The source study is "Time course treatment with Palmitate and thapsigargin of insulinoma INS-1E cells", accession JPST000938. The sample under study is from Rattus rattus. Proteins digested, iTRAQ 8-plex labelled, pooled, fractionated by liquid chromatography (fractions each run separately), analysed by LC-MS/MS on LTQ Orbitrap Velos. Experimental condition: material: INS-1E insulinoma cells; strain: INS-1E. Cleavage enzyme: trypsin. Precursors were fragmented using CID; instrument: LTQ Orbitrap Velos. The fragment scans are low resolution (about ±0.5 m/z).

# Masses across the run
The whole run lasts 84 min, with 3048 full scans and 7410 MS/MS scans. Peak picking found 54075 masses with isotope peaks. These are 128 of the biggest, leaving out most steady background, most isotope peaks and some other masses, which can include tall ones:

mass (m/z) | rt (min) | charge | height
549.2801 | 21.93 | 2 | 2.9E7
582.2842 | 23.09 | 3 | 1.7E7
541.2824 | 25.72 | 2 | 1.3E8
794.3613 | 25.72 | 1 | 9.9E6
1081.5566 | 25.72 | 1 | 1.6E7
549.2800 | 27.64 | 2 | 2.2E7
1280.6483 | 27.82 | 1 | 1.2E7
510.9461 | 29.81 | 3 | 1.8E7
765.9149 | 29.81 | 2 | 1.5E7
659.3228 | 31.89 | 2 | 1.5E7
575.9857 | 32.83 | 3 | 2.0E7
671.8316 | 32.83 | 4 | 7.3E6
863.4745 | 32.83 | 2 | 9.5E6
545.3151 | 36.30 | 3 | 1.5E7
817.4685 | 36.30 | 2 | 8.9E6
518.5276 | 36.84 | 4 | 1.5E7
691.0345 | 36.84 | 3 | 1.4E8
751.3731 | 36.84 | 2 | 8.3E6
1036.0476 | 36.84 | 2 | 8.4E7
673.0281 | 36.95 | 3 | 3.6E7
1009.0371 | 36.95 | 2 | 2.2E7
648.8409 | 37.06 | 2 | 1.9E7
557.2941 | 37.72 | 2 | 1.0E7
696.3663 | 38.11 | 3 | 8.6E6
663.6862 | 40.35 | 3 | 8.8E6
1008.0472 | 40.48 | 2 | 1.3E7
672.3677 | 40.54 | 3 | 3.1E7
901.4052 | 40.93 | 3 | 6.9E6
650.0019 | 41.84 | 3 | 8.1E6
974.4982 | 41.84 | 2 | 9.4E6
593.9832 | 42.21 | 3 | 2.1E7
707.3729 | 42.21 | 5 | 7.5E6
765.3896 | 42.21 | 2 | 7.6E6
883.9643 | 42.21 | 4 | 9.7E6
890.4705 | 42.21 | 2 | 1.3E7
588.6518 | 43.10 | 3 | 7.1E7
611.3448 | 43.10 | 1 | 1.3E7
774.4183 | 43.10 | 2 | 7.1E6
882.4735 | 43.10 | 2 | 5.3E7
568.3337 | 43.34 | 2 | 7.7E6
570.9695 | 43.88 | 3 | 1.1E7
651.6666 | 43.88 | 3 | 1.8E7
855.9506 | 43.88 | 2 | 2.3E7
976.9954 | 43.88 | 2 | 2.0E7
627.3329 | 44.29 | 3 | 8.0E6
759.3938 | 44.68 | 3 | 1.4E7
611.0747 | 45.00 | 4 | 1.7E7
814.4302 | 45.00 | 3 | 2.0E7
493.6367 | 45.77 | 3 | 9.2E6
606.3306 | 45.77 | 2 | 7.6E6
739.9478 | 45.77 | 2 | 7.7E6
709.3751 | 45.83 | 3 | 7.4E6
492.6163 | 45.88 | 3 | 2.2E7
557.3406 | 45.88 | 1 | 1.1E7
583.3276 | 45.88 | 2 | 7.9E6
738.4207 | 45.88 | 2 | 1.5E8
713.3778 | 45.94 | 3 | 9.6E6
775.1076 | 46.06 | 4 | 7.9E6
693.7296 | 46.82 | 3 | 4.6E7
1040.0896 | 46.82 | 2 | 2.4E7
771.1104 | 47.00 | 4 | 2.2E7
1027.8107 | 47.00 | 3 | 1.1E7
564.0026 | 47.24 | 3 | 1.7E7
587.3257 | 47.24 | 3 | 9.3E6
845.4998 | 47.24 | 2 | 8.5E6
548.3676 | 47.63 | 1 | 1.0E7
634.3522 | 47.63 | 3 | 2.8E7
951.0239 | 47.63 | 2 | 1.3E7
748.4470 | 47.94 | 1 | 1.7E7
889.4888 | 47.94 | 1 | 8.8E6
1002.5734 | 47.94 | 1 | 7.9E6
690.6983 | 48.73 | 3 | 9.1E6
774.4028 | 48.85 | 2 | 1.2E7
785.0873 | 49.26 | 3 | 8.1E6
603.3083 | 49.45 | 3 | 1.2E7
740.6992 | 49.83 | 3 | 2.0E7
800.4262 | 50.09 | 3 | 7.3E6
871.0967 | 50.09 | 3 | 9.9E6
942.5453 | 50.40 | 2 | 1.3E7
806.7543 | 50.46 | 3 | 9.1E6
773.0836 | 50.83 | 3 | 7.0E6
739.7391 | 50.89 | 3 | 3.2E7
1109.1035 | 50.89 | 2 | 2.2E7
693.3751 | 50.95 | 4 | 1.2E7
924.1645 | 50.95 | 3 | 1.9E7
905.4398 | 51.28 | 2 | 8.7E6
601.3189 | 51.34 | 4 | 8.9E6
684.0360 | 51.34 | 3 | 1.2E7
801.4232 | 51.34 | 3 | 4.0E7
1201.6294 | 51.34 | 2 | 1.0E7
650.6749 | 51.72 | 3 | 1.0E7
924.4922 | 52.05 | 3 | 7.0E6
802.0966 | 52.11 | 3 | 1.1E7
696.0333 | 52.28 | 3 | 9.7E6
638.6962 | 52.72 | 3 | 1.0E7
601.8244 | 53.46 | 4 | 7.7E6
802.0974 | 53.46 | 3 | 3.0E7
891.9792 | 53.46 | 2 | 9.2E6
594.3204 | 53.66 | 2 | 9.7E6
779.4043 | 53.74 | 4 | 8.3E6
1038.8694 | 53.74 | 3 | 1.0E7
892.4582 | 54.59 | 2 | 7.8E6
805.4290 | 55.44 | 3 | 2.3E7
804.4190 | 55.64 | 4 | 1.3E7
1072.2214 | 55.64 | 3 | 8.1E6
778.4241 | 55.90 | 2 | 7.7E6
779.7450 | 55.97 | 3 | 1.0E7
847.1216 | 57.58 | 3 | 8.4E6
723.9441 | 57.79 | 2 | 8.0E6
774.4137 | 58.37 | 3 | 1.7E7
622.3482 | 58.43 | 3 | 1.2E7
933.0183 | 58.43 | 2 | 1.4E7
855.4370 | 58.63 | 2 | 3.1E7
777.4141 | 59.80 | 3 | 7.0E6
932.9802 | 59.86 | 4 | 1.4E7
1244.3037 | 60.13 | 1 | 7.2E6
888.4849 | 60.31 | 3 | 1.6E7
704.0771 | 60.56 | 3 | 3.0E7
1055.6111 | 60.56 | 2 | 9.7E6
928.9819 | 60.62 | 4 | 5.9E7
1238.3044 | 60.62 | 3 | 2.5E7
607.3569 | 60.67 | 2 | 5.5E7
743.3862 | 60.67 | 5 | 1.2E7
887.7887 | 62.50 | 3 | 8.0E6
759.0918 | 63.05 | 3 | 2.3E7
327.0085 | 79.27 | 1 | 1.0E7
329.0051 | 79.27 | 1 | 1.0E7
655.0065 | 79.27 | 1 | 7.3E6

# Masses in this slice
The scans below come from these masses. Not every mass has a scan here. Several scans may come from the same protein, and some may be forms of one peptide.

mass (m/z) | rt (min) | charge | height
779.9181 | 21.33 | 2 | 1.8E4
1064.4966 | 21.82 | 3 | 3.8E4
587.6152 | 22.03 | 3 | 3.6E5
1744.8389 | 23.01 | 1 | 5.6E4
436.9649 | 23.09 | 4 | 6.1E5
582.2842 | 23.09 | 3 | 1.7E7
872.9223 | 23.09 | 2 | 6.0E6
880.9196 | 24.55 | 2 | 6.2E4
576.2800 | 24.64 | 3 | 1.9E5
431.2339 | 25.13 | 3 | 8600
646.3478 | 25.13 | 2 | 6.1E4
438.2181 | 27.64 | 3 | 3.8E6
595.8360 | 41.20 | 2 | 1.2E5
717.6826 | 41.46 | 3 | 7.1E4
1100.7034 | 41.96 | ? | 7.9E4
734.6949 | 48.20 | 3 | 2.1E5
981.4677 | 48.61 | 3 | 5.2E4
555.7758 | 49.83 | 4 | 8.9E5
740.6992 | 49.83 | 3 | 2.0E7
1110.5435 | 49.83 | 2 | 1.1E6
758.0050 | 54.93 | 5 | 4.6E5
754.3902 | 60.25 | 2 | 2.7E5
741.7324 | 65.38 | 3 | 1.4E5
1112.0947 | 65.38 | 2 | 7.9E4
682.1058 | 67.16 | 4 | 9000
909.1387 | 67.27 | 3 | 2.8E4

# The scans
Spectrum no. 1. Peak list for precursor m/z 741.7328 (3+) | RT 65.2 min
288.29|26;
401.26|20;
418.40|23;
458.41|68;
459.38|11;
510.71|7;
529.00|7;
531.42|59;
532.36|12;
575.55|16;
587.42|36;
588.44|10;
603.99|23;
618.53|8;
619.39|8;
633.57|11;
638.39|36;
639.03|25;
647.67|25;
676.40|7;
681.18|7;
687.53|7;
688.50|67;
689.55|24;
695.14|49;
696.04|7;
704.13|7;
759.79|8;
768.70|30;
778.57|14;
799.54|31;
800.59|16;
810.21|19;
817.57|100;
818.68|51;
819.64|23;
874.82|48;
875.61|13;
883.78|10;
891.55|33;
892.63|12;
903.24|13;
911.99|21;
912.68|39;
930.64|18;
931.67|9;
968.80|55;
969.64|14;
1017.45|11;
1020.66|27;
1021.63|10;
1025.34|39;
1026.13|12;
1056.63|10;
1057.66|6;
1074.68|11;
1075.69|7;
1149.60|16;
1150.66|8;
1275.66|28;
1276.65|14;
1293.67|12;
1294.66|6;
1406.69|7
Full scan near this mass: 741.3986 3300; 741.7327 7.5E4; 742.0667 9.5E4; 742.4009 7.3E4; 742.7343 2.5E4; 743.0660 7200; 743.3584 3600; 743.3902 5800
Peak annotations:
m/z 288.29: y2
m/z 401.26: y3
m/z 458.41: y4
m/z 587.42: y5
m/z 688.50: y6
m/z 817.57: y7
m/z 930.64: y8
m/z 1074.68: y10
m/z 418.40: b1
m/z 531.42: b2
m/z 618.53: b3
m/z 778.57: b4
m/z 891.55: b5
m/z 1020.66: b6
m/z 1149.60: b7
m/z 575.55: b7++
m/z 603.99: b8++
m/z 1293.67: b9
m/z 647.67: b9++
m/z 1406.69: b10
m/z 704.13: b10++
m/z 768.70: b11++
m/z 883.78: b13++
m/z 911.99: b14++
m/z 968.80: b15++
m/z 1025.34: b16++
m/z 799.54: y7-H2O
m/z 1056.63: y10-H2O
m/z 529.00: y10-H2O++
m/z 638.39: b9-H2O++
m/z 695.14: b10-H2O++
m/z 810.21: b12-H2O++
m/z 903.24: b14-H2O++ or y16++
m/z 459.38: y4 iso1
m/z 532.36: b2 iso1
m/z 588.44: y5 iso1
m/z 689.55: y6 iso1
m/z 800.59: y7-H2O iso1
m/z 818.68: y7 iso1
m/z 892.63: b5 iso1
m/z 931.67: y8 iso1
m/z 1021.63: b6 iso1
m/z 1075.69: y10 iso1
m/z 1150.66: b7 iso1
m/z 1294.66: b9 iso1
Sequence: [iTRAQ8plex]-LISC[Carbamidomethyl]IEEGSLETEGLLR
Posterior probability: 99%
Competing matches: none

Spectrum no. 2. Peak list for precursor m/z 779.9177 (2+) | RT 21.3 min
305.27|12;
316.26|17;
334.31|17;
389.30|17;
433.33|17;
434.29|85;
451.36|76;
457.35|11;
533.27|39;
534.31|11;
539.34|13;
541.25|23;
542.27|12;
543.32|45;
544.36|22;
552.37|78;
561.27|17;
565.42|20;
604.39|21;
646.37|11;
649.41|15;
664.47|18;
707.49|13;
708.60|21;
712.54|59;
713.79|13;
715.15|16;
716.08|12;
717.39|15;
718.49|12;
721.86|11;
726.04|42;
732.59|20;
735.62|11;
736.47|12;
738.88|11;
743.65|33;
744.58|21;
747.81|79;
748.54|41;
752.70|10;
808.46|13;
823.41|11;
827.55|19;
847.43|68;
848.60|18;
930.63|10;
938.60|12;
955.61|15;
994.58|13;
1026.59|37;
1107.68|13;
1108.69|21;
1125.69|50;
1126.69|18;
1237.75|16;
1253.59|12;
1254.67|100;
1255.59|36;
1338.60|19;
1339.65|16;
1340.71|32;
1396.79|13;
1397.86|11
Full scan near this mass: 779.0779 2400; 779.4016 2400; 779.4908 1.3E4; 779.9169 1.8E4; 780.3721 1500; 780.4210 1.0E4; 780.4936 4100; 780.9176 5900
Peak annotations:
m/z 451.36: y1
m/z 552.37: y2
m/z 712.54: y3
m/z 827.55: y4
m/z 955.61: y5
m/z 1026.59: y6
m/z 1125.69: y7
m/z 434.29: b1
m/z 533.27: b2
m/z 604.39: b3
m/z 732.59: b4
m/z 847.43: b5
m/z 433.33: y1-H2O
m/z 938.60: y5-NH3
m/z 1107.68: y7-H2O
m/z 1108.69: b7 or y7-NH3
m/z 534.31: b2 iso1
m/z 848.60: b5 iso1
m/z 1126.69: y7 iso1
Sequence: [iTRAQ8plex]-EVAQDC[Carbamidomethyl]TK[iTRAQ8plex]
Posterior probability: 99%
Competing matches: none

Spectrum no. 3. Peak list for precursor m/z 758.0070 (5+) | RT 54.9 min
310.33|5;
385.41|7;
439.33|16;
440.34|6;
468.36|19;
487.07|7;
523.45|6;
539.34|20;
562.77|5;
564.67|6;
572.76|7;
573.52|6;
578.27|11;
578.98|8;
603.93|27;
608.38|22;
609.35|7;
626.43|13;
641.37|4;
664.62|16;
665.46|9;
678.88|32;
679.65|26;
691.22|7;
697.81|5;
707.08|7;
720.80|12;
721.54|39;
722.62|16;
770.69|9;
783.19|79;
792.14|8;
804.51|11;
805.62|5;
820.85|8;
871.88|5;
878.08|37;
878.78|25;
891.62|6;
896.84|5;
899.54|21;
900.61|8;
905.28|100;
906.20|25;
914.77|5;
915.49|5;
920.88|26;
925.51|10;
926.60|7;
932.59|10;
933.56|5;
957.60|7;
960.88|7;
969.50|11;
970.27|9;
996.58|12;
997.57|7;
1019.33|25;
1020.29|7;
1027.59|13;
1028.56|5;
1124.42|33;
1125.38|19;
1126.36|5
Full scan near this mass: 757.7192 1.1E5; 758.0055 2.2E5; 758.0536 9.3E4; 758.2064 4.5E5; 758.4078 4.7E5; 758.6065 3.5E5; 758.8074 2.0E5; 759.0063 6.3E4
Peak annotations:
m/z 678.88: y9++
m/z 792.14: y11++
m/z 905.28: y13++
m/z 969.50: y14++
m/z 1019.33: y15++
m/z 1124.42: y17++
m/z 783.19: y18+++
m/z 878.08: y21+++
m/z 920.88: y22+++
m/z 468.36: b1
m/z 539.34: b2
m/z 626.43: b3
m/z 899.54: b5
m/z 1027.59: b6
m/z 664.62: b9++
m/z 770.69: b11++
m/z 608.38: b3-H2O
m/z 609.35: b3-H2O iso1
m/z 900.61: b5 iso1
m/z 1028.56: b6 iso1
Sequence: [iTRAQ8plex]-YASIC[Carbamidomethyl]QQN[Deamidated]GIVPIVEPEILPDGDHDLK[iTRAQ8plex]R
Posterior probability: 65%
Competing matches: [iTRAQ8plex]-YASIC[Carbamidomethyl]QQNGIVPIVEPEILPDGDHDLK[iTRAQ8plex]R with an M+1 precursor, probability 25%

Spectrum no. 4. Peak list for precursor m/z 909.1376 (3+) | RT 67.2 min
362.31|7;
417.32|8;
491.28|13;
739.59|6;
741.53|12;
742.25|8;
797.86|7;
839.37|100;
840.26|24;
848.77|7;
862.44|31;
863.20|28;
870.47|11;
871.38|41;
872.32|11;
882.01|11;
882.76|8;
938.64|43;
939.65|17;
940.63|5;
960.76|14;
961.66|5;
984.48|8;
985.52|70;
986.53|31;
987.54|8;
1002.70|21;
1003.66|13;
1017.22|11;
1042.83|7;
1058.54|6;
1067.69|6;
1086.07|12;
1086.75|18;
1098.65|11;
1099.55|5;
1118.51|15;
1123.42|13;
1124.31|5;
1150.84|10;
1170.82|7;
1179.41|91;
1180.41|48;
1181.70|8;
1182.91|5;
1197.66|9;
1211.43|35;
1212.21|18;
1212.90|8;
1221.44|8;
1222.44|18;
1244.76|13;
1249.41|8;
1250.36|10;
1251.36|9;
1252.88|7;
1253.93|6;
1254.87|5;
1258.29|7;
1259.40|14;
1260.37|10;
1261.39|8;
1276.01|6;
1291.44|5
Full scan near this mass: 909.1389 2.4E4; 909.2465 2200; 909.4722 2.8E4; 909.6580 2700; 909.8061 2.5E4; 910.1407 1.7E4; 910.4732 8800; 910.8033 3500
Peak annotations:
m/z 417.32: y3
m/z 1002.70: y8
m/z 1244.76: y10
m/z 871.38: y14++
m/z 1118.51: y18++
m/z 362.31: b1
m/z 491.28: b2
m/z 870.47: b5
m/z 985.52: b6
m/z 1098.65: b7
m/z 1197.66: b8
m/z 862.44: b12++
m/z 960.76: b14++
m/z 1017.22: b15++
m/z 1211.43: b18++
m/z 741.53: b4 or b10++
m/z 986.53: b6 iso1
m/z 1003.66: y8 iso1
m/z 1099.55: b7 iso1
Sequence: [iTRAQ8plex]-GESYEDLVQRLEPVIM[Oxidation]ELER
Posterior probability: 99%
Competing matches: none

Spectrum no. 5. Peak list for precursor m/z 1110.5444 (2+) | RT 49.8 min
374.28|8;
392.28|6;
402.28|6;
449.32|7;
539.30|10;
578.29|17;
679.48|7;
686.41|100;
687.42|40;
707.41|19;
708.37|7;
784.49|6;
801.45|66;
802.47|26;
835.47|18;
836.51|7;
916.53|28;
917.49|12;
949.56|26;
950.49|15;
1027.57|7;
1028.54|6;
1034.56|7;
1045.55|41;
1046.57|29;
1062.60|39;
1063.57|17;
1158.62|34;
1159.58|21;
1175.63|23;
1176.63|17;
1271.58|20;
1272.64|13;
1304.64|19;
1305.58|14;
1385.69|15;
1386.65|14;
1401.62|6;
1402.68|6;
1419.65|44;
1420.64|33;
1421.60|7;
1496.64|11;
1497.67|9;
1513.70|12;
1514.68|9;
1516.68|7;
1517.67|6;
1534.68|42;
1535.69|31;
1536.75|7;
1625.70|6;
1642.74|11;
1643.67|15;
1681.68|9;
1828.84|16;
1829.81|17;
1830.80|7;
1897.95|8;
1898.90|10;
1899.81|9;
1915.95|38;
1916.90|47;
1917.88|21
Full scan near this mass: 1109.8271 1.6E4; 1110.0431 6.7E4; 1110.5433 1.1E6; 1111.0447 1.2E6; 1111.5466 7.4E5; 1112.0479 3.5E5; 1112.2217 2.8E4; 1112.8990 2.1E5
Peak annotations:
m/z 402.28: y3
m/z 539.30: y4
m/z 686.41: y5
m/z 801.45: y6
m/z 916.53: y7
m/z 1045.55: y8
m/z 1158.62: y9
m/z 1271.58: y10
m/z 1385.69: y11
m/z 1513.70: y12
m/z 1642.74: y13
m/z 1828.84: y15
m/z 392.28: b1
m/z 449.32: b2
m/z 578.29: b3
m/z 707.41: b4
m/z 835.47: b5
m/z 949.56: b6
m/z 1062.60: b7
m/z 1175.63: b8
m/z 1304.64: b9
m/z 1419.65: b10
m/z 1534.68: b11
m/z 1681.68: b12
m/z 784.49: y6-NH3
m/z 1027.57: y8-H2O
m/z 1625.70: y13-NH3
m/z 1401.62: b10-H2O
m/z 1402.68: b10-NH3
m/z 1516.68: b11-H2O
m/z 1915.95: b14-NH3
m/z 679.48: a4
m/z 1034.56: a7
m/z 687.42: y5 iso1
m/z 708.37: b4 iso1
m/z 802.47: y6 iso1
m/z 836.51: b5 iso1
m/z 917.49: y7 iso1
m/z 950.49: b6 iso1
m/z 1046.57: y8 iso1
m/z 1063.57: b7 iso1
m/z 1159.58: y9 iso1
m/z 1176.63: b8 iso1
m/z 1272.64: y10 iso1
m/z 1305.58: b9 iso1
m/z 1386.65: y11 iso1
m/z 1420.64: b10 iso1
m/z 1514.68: y12 iso1
m/z 1535.69: b11 iso1
m/z 1829.81: y15 iso1
m/z 1916.90: b14-NH3 iso1
Sequence: [iTRAQ8plex]-SGEEQNLIEDDFHNLR
Posterior probability: 99%
Competing matches: none

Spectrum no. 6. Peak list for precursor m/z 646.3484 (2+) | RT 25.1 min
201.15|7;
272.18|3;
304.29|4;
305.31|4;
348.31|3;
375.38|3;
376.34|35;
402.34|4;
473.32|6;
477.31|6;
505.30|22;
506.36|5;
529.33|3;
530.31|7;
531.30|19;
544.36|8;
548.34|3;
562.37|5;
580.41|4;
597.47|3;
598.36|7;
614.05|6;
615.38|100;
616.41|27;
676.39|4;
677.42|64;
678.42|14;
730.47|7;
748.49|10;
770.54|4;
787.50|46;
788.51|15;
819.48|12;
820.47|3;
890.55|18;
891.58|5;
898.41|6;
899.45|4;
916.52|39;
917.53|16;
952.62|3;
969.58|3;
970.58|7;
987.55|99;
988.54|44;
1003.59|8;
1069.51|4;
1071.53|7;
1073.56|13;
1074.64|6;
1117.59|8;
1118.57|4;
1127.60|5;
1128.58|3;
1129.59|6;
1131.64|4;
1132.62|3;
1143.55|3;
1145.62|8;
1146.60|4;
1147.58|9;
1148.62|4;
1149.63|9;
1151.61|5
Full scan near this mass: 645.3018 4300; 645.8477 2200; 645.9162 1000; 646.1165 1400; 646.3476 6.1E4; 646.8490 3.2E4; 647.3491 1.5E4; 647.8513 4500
Peak annotations:
m/z 402.34: y3
m/z 473.32: y4
m/z 615.38: y6
m/z 787.50: y8
m/z 916.52: y9
m/z 376.34: b1
m/z 505.30: b2
m/z 562.37: b3
m/z 677.42: b4
m/z 748.49: b5
m/z 819.48: b6
m/z 890.55: b7
m/z 1003.59: b8
m/z 1117.59: b9
m/z 272.18: y2-NH3
m/z 598.36: y6-NH3
m/z 770.54: y8-NH3
m/z 898.41: y9-H2O
m/z 348.31: a1
m/z 477.31: a2
m/z 544.36: y5 or b3-H2O
m/z 506.36: b2 iso1
m/z 616.41: y6 iso1
m/z 678.42: b4 iso1
m/z 788.51: y8 iso1
m/z 820.47: b6 iso1
m/z 891.58: b7 iso1
m/z 917.53: y9 iso1
m/z 1118.57: b9 iso1
Sequence: [iTRAQ8plex]-AEGDAAALNR
Posterior probability: 99%
Competing matches: none

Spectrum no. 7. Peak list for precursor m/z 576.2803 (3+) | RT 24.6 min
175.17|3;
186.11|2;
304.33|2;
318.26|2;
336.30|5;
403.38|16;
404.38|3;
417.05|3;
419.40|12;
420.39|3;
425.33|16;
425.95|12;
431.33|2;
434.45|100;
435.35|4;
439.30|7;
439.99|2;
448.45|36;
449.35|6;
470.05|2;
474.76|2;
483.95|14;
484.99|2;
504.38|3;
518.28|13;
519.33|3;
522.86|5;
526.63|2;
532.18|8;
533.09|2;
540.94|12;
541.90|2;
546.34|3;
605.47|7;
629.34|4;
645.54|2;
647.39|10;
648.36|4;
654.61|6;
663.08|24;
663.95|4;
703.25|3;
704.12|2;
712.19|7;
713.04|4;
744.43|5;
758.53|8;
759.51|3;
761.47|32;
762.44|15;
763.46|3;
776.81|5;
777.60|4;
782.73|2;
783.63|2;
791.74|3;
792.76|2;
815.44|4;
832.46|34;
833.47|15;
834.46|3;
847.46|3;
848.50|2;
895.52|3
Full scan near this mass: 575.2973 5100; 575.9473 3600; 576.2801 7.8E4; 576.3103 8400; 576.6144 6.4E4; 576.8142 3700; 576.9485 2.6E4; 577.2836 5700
Peak annotations:
m/z 175.17: y1
m/z 304.33: y2
m/z 403.38: y3
m/z 518.28: y4
m/z 647.39: y5
m/z 761.47: y6
m/z 832.46: y7
m/z 419.40: b1
m/z 758.53: b4
m/z 895.52: b5
m/z 448.45: b5++
m/z 483.95: b6++
m/z 605.47: b8++
m/z 663.08: b9++
m/z 540.94: b7++ or y9-H2O++
m/z 404.38: y3 iso1
m/z 420.39: b1 iso1
m/z 519.33: y4 iso1
m/z 648.36: y5 iso1
m/z 759.51: b4 iso1
m/z 762.44: y6 iso1
m/z 833.47: y7 iso1
Sequence: [iTRAQ8plex]-NID[Dehydrated]EHANEDVER
Posterior probability: 80%
Competing matches: [iTRAQ8plex]-NIDE[Dehydrated]HANEDVER, probability 10%

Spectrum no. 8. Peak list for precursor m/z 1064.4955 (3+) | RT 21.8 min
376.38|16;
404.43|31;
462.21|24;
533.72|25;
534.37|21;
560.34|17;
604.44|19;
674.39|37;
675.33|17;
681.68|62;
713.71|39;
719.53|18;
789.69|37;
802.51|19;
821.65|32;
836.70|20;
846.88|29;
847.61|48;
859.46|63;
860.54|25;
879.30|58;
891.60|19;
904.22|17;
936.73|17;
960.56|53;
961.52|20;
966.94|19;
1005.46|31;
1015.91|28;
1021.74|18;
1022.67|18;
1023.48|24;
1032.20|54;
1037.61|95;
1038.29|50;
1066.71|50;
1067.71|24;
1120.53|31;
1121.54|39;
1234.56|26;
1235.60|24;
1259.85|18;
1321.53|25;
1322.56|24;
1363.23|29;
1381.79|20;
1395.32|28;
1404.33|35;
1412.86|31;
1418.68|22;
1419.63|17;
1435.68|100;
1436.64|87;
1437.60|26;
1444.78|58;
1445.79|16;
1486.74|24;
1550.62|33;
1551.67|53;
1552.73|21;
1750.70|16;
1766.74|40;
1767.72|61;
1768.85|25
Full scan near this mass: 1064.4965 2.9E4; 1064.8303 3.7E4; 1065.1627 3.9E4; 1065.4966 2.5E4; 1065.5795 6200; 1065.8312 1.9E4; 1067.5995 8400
Peak annotations:
m/z 560.34: y4
m/z 674.39: y5
m/z 802.51: y6
m/z 859.46: y7
m/z 960.56: y8
m/z 1120.53: y9
m/z 1234.56: y10
m/z 1321.53: y11
m/z 1435.68: y12
m/z 1550.62: y13
m/z 1766.74: y15
m/z 404.43: b1
m/z 836.70: b2
m/z 1066.71: b4
m/z 713.71: b7++
m/z 821.65: b9++
m/z 879.30: b10++
m/z 1259.85: b17++
m/z 1418.68: y12-NH3
m/z 376.38: a1
m/z 675.33: y5 iso1
m/z 860.54: y7 iso1
m/z 961.52: y8 iso1
m/z 1067.71: b4 iso1
m/z 1235.60: y10 iso1
m/z 1322.56: y11 iso1
m/z 1419.63: y12-NH3 iso1
m/z 1436.64: y12 iso1
Sequence: [iTRAQ8plex]-VK[iTRAQ8plex]TEPM[Oxidation]DTDDNSNC[Carbamidomethyl]TGQNEQQR
Posterior probability: 99%
Competing matches: none

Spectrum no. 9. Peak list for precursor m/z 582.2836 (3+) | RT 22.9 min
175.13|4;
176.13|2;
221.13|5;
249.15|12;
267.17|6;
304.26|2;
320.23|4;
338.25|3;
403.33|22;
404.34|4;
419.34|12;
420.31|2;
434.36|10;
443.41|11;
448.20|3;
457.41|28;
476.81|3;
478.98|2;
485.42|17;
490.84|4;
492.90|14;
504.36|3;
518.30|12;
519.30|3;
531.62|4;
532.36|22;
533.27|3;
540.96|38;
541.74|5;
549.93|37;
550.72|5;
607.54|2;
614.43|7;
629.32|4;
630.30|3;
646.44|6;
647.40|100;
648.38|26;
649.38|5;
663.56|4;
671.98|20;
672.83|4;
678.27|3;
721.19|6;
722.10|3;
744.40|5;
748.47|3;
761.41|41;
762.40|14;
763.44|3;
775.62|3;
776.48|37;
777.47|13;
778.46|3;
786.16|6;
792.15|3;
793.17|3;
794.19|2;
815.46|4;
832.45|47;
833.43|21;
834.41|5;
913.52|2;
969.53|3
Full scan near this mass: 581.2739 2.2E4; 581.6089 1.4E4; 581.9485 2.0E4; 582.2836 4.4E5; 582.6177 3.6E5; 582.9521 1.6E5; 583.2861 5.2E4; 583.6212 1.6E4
Peak annotations:
m/z 175.13: y1
m/z 304.26: y2
m/z 403.33: y3
m/z 518.30: y4
m/z 761.41: y6
m/z 832.45: y7
m/z 969.53: y8
m/z 485.42: y8++
m/z 419.34: b1
m/z 532.36: b2
m/z 776.48: b4
m/z 913.52: b5
m/z 457.41: b5++
m/z 492.90: b6++
m/z 614.43: b8++
m/z 671.98: b9++
m/z 744.40: y6-NH3
m/z 815.46: y7-NH3
m/z 504.36: a2
m/z 540.96: b7-H2O++ or y9-H2O++
m/z 549.93: y9++ or b7++
m/z 647.40: y5 or b3
m/z 404.34: y3 iso1
m/z 420.31: b1 iso1
m/z 519.30: y4 iso1
m/z 533.27: b2 iso1
m/z 762.40: y6 iso1
m/z 777.47: b4 iso1
m/z 833.43: y7 iso1
Sequence: [iTRAQ8plex]-NIDEHANEDVER
Posterior probability: 99%
Competing matches: none

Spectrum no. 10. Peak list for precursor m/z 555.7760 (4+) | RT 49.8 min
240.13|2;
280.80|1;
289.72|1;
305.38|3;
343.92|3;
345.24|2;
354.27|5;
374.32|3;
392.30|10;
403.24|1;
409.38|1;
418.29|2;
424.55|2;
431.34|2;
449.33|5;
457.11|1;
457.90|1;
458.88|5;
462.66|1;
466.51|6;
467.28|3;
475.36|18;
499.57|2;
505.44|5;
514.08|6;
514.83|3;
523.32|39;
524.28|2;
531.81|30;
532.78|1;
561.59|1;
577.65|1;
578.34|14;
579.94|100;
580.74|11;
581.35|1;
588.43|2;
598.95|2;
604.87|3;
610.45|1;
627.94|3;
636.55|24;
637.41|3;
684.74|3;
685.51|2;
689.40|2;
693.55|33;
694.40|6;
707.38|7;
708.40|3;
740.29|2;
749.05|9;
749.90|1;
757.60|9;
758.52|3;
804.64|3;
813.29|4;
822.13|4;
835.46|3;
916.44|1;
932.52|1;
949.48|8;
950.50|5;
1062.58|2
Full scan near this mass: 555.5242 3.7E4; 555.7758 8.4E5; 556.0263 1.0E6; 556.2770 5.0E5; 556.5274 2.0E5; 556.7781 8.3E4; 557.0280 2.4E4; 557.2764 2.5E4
The same neutral mass as scan 5, at another charge and at about the same time. Recurring here: that scan's b1, b2, b3, b4, b5 and b6.
Peak annotations:
m/z 458.88: y7++
m/z 523.32: y8++
m/z 579.94: y9++
m/z 636.55: y10++
m/z 693.55: y11++
m/z 757.60: y12++
m/z 822.13: y13++
m/z 392.30: b1
m/z 449.33: b2
m/z 578.34: b3
m/z 707.38: b4
m/z 835.46: b5
m/z 949.48: b6
m/z 475.36: b6++
m/z 531.81: b7++
m/z 588.43: b8++
m/z 708.40: b4 iso1
m/z 950.50: b6 iso1
Sequence: [iTRAQ8plex]-SGEEQNLIEDDFHNLR
Posterior probability: 99%
Competing matches: none

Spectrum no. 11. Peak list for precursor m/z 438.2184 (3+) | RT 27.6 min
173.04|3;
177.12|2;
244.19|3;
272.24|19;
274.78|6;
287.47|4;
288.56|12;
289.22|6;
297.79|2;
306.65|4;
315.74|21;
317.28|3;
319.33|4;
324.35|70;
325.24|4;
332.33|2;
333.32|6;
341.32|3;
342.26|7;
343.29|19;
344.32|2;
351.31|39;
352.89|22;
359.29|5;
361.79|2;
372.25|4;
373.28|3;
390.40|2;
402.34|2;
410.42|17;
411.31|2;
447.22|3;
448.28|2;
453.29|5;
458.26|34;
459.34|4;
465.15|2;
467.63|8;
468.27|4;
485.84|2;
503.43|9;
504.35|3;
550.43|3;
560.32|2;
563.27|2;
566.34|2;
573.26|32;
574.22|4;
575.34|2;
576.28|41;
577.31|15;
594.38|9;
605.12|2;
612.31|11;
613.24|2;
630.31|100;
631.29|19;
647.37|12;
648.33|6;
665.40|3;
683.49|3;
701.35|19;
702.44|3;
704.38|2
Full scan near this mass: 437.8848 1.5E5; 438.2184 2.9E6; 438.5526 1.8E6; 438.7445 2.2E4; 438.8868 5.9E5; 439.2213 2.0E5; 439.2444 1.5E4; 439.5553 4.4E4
Peak annotations:
m/z 359.29: y3
m/z 244.19: y5++
m/z 647.37: y6
m/z 324.35: y6++
m/z 594.38: b2
m/z 665.40: b3
m/z 701.35: y7-NH3
m/z 576.28: b2-H2O
m/z 577.31: b2-H2O iso1
m/z 648.33: y6 iso1
m/z 702.44: y7-NH3 iso1
Sequence: [iTRAQ8plex]-EC[Carbamidomethyl]AC[Carbamidomethyl]AGLAR with an M+1 precursor
Posterior probability: 60%
Competing matches: none

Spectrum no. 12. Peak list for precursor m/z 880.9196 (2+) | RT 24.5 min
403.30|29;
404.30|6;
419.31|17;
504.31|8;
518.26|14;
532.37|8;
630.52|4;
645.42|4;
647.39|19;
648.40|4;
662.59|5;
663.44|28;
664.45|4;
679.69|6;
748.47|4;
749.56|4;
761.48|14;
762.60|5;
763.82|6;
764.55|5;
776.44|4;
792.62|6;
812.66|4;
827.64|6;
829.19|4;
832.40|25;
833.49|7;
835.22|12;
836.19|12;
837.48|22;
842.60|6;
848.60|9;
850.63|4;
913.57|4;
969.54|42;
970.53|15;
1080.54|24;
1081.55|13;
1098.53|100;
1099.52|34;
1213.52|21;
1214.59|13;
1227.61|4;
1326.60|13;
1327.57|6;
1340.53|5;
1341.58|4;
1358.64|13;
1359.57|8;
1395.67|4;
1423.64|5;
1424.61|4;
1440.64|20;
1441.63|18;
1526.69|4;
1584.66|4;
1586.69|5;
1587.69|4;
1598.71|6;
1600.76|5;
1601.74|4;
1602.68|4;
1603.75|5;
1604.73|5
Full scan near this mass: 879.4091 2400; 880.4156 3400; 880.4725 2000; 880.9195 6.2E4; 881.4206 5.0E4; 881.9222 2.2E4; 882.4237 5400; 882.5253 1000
Peak annotations: none
Sequence: unknown

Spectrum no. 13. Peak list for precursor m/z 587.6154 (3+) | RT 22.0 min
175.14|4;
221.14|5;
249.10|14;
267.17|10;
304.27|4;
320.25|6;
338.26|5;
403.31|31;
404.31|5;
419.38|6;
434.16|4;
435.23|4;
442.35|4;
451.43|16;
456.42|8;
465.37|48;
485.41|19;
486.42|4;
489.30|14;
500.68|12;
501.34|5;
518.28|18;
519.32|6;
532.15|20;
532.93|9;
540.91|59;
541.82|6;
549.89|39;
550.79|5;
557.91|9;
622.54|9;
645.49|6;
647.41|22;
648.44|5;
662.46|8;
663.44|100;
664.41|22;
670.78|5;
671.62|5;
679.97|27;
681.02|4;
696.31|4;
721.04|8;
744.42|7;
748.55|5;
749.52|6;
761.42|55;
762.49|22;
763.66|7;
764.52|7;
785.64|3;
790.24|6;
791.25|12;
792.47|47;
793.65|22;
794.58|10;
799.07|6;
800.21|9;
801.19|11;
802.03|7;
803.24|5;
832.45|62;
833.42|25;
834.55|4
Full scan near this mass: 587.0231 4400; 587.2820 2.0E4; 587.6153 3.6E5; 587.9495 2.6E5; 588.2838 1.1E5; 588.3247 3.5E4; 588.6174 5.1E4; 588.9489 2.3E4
Peak annotations: none
Sequence: unidentified

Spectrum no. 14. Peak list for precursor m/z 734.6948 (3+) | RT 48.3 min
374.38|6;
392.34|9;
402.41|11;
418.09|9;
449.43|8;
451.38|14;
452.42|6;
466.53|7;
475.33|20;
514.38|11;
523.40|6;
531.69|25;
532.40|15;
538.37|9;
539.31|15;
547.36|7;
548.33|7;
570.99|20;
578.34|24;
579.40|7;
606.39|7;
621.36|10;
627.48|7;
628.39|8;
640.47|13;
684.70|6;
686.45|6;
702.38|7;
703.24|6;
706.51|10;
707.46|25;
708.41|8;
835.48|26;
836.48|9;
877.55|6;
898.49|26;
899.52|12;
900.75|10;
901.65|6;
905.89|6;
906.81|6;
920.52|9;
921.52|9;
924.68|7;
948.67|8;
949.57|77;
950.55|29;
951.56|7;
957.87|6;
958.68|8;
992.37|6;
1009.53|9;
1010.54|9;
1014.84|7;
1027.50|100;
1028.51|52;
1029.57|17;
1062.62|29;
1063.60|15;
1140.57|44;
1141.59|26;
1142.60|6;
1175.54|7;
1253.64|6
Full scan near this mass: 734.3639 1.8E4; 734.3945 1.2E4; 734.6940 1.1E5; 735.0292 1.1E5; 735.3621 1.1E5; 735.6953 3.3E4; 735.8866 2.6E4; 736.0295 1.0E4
Peak annotations:
m/z 402.41: y3
m/z 539.31: y4
m/z 686.45: y5
m/z 898.49: y7
m/z 1027.50: y8
m/z 514.38: y8++
m/z 1140.57: y9
m/z 570.99: y9++
m/z 1253.64: y10
m/z 627.48: y10++
m/z 684.70: y11++
m/z 877.55: y14++
m/z 905.89: y15++
m/z 392.34: b1
m/z 449.43: b2
m/z 578.34: b3
m/z 707.46: b4
m/z 835.48: b5
m/z 949.57: b6
m/z 475.33: b6++
m/z 1062.62: b7
m/z 1175.54: b8
m/z 1009.53: y8-H2O
m/z 708.41: b4 iso1
m/z 836.48: b5 iso1
m/z 899.52: y7 iso1
m/z 950.55: b6 iso1
m/z 1028.51: y8 iso1
m/z 1063.60: b7 iso1
m/z 1141.59: y9 iso1
Sequence: [iTRAQ8plex]-SGEEQNLIEDD[Dehydrated]FHNLR
Posterior probability: 40%
Competing matches: [iTRAQ8plex]-SGEEQNLIED[Dehydrated]DFHNLR, probability 40%; [iTRAQ8plex]-SGEEQNLIE[Dehydrated]DDFHNLR, probability 5%

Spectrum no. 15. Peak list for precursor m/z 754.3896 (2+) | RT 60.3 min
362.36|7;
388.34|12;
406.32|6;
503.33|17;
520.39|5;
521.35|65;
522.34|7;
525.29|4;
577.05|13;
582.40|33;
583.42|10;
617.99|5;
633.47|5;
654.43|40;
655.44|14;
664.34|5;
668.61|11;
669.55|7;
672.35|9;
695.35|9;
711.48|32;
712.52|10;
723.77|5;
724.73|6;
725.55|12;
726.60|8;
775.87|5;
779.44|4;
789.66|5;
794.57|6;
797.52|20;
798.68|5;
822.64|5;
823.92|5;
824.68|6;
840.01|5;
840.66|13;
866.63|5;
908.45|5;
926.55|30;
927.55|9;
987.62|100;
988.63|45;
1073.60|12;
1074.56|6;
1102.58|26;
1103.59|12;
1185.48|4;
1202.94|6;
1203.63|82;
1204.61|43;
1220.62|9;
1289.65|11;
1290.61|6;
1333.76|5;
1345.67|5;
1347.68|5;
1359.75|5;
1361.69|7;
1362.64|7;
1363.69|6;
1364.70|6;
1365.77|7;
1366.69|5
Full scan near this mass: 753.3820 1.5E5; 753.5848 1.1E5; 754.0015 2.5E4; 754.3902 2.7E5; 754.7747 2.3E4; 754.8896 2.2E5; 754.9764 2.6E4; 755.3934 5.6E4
Peak annotations:
m/z 582.40: y4
m/z 711.48: y5
m/z 840.66: y6
m/z 987.62: y7
m/z 1102.58: y8
m/z 406.32: b1
m/z 521.35: b2
m/z 668.61: b3
m/z 797.52: b4
m/z 926.55: b5
m/z 1073.60: b6
m/z 1220.62: b7
m/z 1333.76: b8
m/z 822.64: y6-H2O
m/z 503.33: b2-H2O
m/z 779.44: b4-H2O
m/z 908.45: b5-H2O
m/z 522.34: b2 iso1
m/z 583.42: y4 iso1
m/z 712.52: y5 iso1
m/z 798.68: b4 iso1
m/z 927.55: b5 iso1
m/z 988.63: y7 iso1
m/z 1074.56: b6 iso1
m/z 1103.59: y8 iso1
Sequence: [iTRAQ8plex]-TDFEEFFLR
Posterior probability: 99%
Competing matches: none

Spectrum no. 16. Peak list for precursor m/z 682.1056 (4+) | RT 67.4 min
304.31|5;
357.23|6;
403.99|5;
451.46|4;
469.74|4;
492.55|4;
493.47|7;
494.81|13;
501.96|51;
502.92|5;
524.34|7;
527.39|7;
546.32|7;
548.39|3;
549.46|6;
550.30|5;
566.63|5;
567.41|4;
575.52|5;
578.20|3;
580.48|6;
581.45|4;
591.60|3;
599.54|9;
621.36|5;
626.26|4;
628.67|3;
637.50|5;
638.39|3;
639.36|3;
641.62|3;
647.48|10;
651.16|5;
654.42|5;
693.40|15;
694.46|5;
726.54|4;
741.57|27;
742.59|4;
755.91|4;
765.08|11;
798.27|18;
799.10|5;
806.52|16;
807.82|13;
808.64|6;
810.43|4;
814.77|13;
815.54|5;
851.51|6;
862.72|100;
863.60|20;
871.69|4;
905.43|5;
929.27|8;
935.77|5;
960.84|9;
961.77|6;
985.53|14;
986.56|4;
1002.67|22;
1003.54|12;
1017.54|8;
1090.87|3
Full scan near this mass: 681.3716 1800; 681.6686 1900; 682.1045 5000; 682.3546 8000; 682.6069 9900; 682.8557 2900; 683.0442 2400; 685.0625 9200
The same neutral mass as scan 4, in a different charge state and at about the same time. Shared peaks include that scan's b6, b12++, b14++, b15++ and y8.
Peak annotations:
m/z 304.31: y2
m/z 546.32: y4
m/z 693.40: y5
m/z 806.52: y6
m/z 1002.67: y8
m/z 501.96: y8++
m/z 765.08: y12++
m/z 814.77: y13++
m/z 985.53: b6
m/z 599.54: b8++
m/z 798.27: b11++
m/z 862.72: b12++
m/z 960.84: b14++
m/z 1017.54: b15++
m/z 741.57: b10++ or b4
m/z 694.46: y5 iso1
m/z 986.56: b6 iso1
m/z 1003.54: y8 iso1
Sequence: [iTRAQ8plex]-GESYEDLVQRLEPVIM[Oxidation]ELER
Posterior probability: 99%
Competing matches: none

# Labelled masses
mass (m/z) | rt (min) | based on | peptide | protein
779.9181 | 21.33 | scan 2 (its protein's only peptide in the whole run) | [iTRAQ8plex]-EVAQDC[Carbamidomethyl]TK[iTRAQ8plex] | Tomm70 (rests on one peptide)
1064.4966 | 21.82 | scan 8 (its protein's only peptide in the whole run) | [iTRAQ8plex]-VK[iTRAQ8plex]TEPM[Oxidation]DTDDNSNC[Carbamidomethyl]TGQNEQQR | Med7 (rests on one peptide)
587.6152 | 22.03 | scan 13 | unassigned | -
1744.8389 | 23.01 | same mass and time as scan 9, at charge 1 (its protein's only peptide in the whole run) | [iTRAQ8plex]-NIDEHANEDVER | Rab10 (rests on one peptide)
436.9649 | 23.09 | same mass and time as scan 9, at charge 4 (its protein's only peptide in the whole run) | [iTRAQ8plex]-NIDEHANEDVER | Rab10 (rests on one peptide)
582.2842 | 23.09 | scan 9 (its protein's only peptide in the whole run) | [iTRAQ8plex]-NIDEHANEDVER | Rab10 (rests on one peptide)
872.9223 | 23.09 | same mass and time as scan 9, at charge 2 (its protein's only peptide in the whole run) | [iTRAQ8plex]-NIDEHANEDVER | Rab10 (rests on one peptide)
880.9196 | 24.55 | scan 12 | unassigned | -
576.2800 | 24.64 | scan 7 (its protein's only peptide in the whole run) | [iTRAQ8plex]-NID[Dehydrated]EHANEDVER (site uncertain) | Rab10 (rests on one peptide)
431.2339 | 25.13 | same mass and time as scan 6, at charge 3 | [iTRAQ8plex]-AEGDAAALNR | Tpm4
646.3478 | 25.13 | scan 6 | [iTRAQ8plex]-AEGDAAALNR | Tpm4
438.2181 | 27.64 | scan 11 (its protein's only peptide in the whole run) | [iTRAQ8plex]-EC[Carbamidomethyl]AC[Carbamidomethyl]AGLAR with an M+1 precursor (uncertain) | Heatr3, if the peptide is right (rests on one peptide)
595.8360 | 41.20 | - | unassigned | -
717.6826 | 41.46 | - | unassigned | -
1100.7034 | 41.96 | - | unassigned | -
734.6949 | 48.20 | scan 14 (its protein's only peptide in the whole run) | [iTRAQ8plex]-SGEEQNLIEDD[Dehydrated]FHNLR (site uncertain) | Muc13 (rests on one peptide)
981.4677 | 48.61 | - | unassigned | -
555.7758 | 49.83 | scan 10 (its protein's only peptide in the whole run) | [iTRAQ8plex]-SGEEQNLIEDDFHNLR | Muc13 (rests on one peptide)
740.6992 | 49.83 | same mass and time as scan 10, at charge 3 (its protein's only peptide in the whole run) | [iTRAQ8plex]-SGEEQNLIEDDFHNLR | Muc13 (rests on one peptide)
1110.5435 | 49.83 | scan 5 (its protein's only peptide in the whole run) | [iTRAQ8plex]-SGEEQNLIEDDFHNLR | Muc13 (rests on one peptide)
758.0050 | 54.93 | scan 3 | [iTRAQ8plex]-YASIC[Carbamidomethyl]QQN[Deamidated]GIVPIVEPEILPDGDHDLK[iTRAQ8plex]R (uncertain) | Aldoa (or a close relative)
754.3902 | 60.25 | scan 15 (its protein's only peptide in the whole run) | [iTRAQ8plex]-TDFEEFFLR | Uqcc1 (rests on one peptide)
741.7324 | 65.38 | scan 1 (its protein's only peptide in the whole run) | [iTRAQ8plex]-LISC[Carbamidomethyl]IEEGSLETEGLLR | Arhgap18 (rests on one peptide)
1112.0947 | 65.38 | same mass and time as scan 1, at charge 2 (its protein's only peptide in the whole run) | [iTRAQ8plex]-LISC[Carbamidomethyl]IEEGSLETEGLLR | Arhgap18 (rests on one peptide)
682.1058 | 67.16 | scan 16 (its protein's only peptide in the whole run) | [iTRAQ8plex]-GESYEDLVQRLEPVIM[Oxidation]ELER | Pfkfb1 (or a close relative) (rests on one peptide)
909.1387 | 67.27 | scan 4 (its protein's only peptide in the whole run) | [iTRAQ8plex]-GESYEDLVQRLEPVIM[Oxidation]ELER | Pfkfb1 (or a close relative) (rests on one peptide)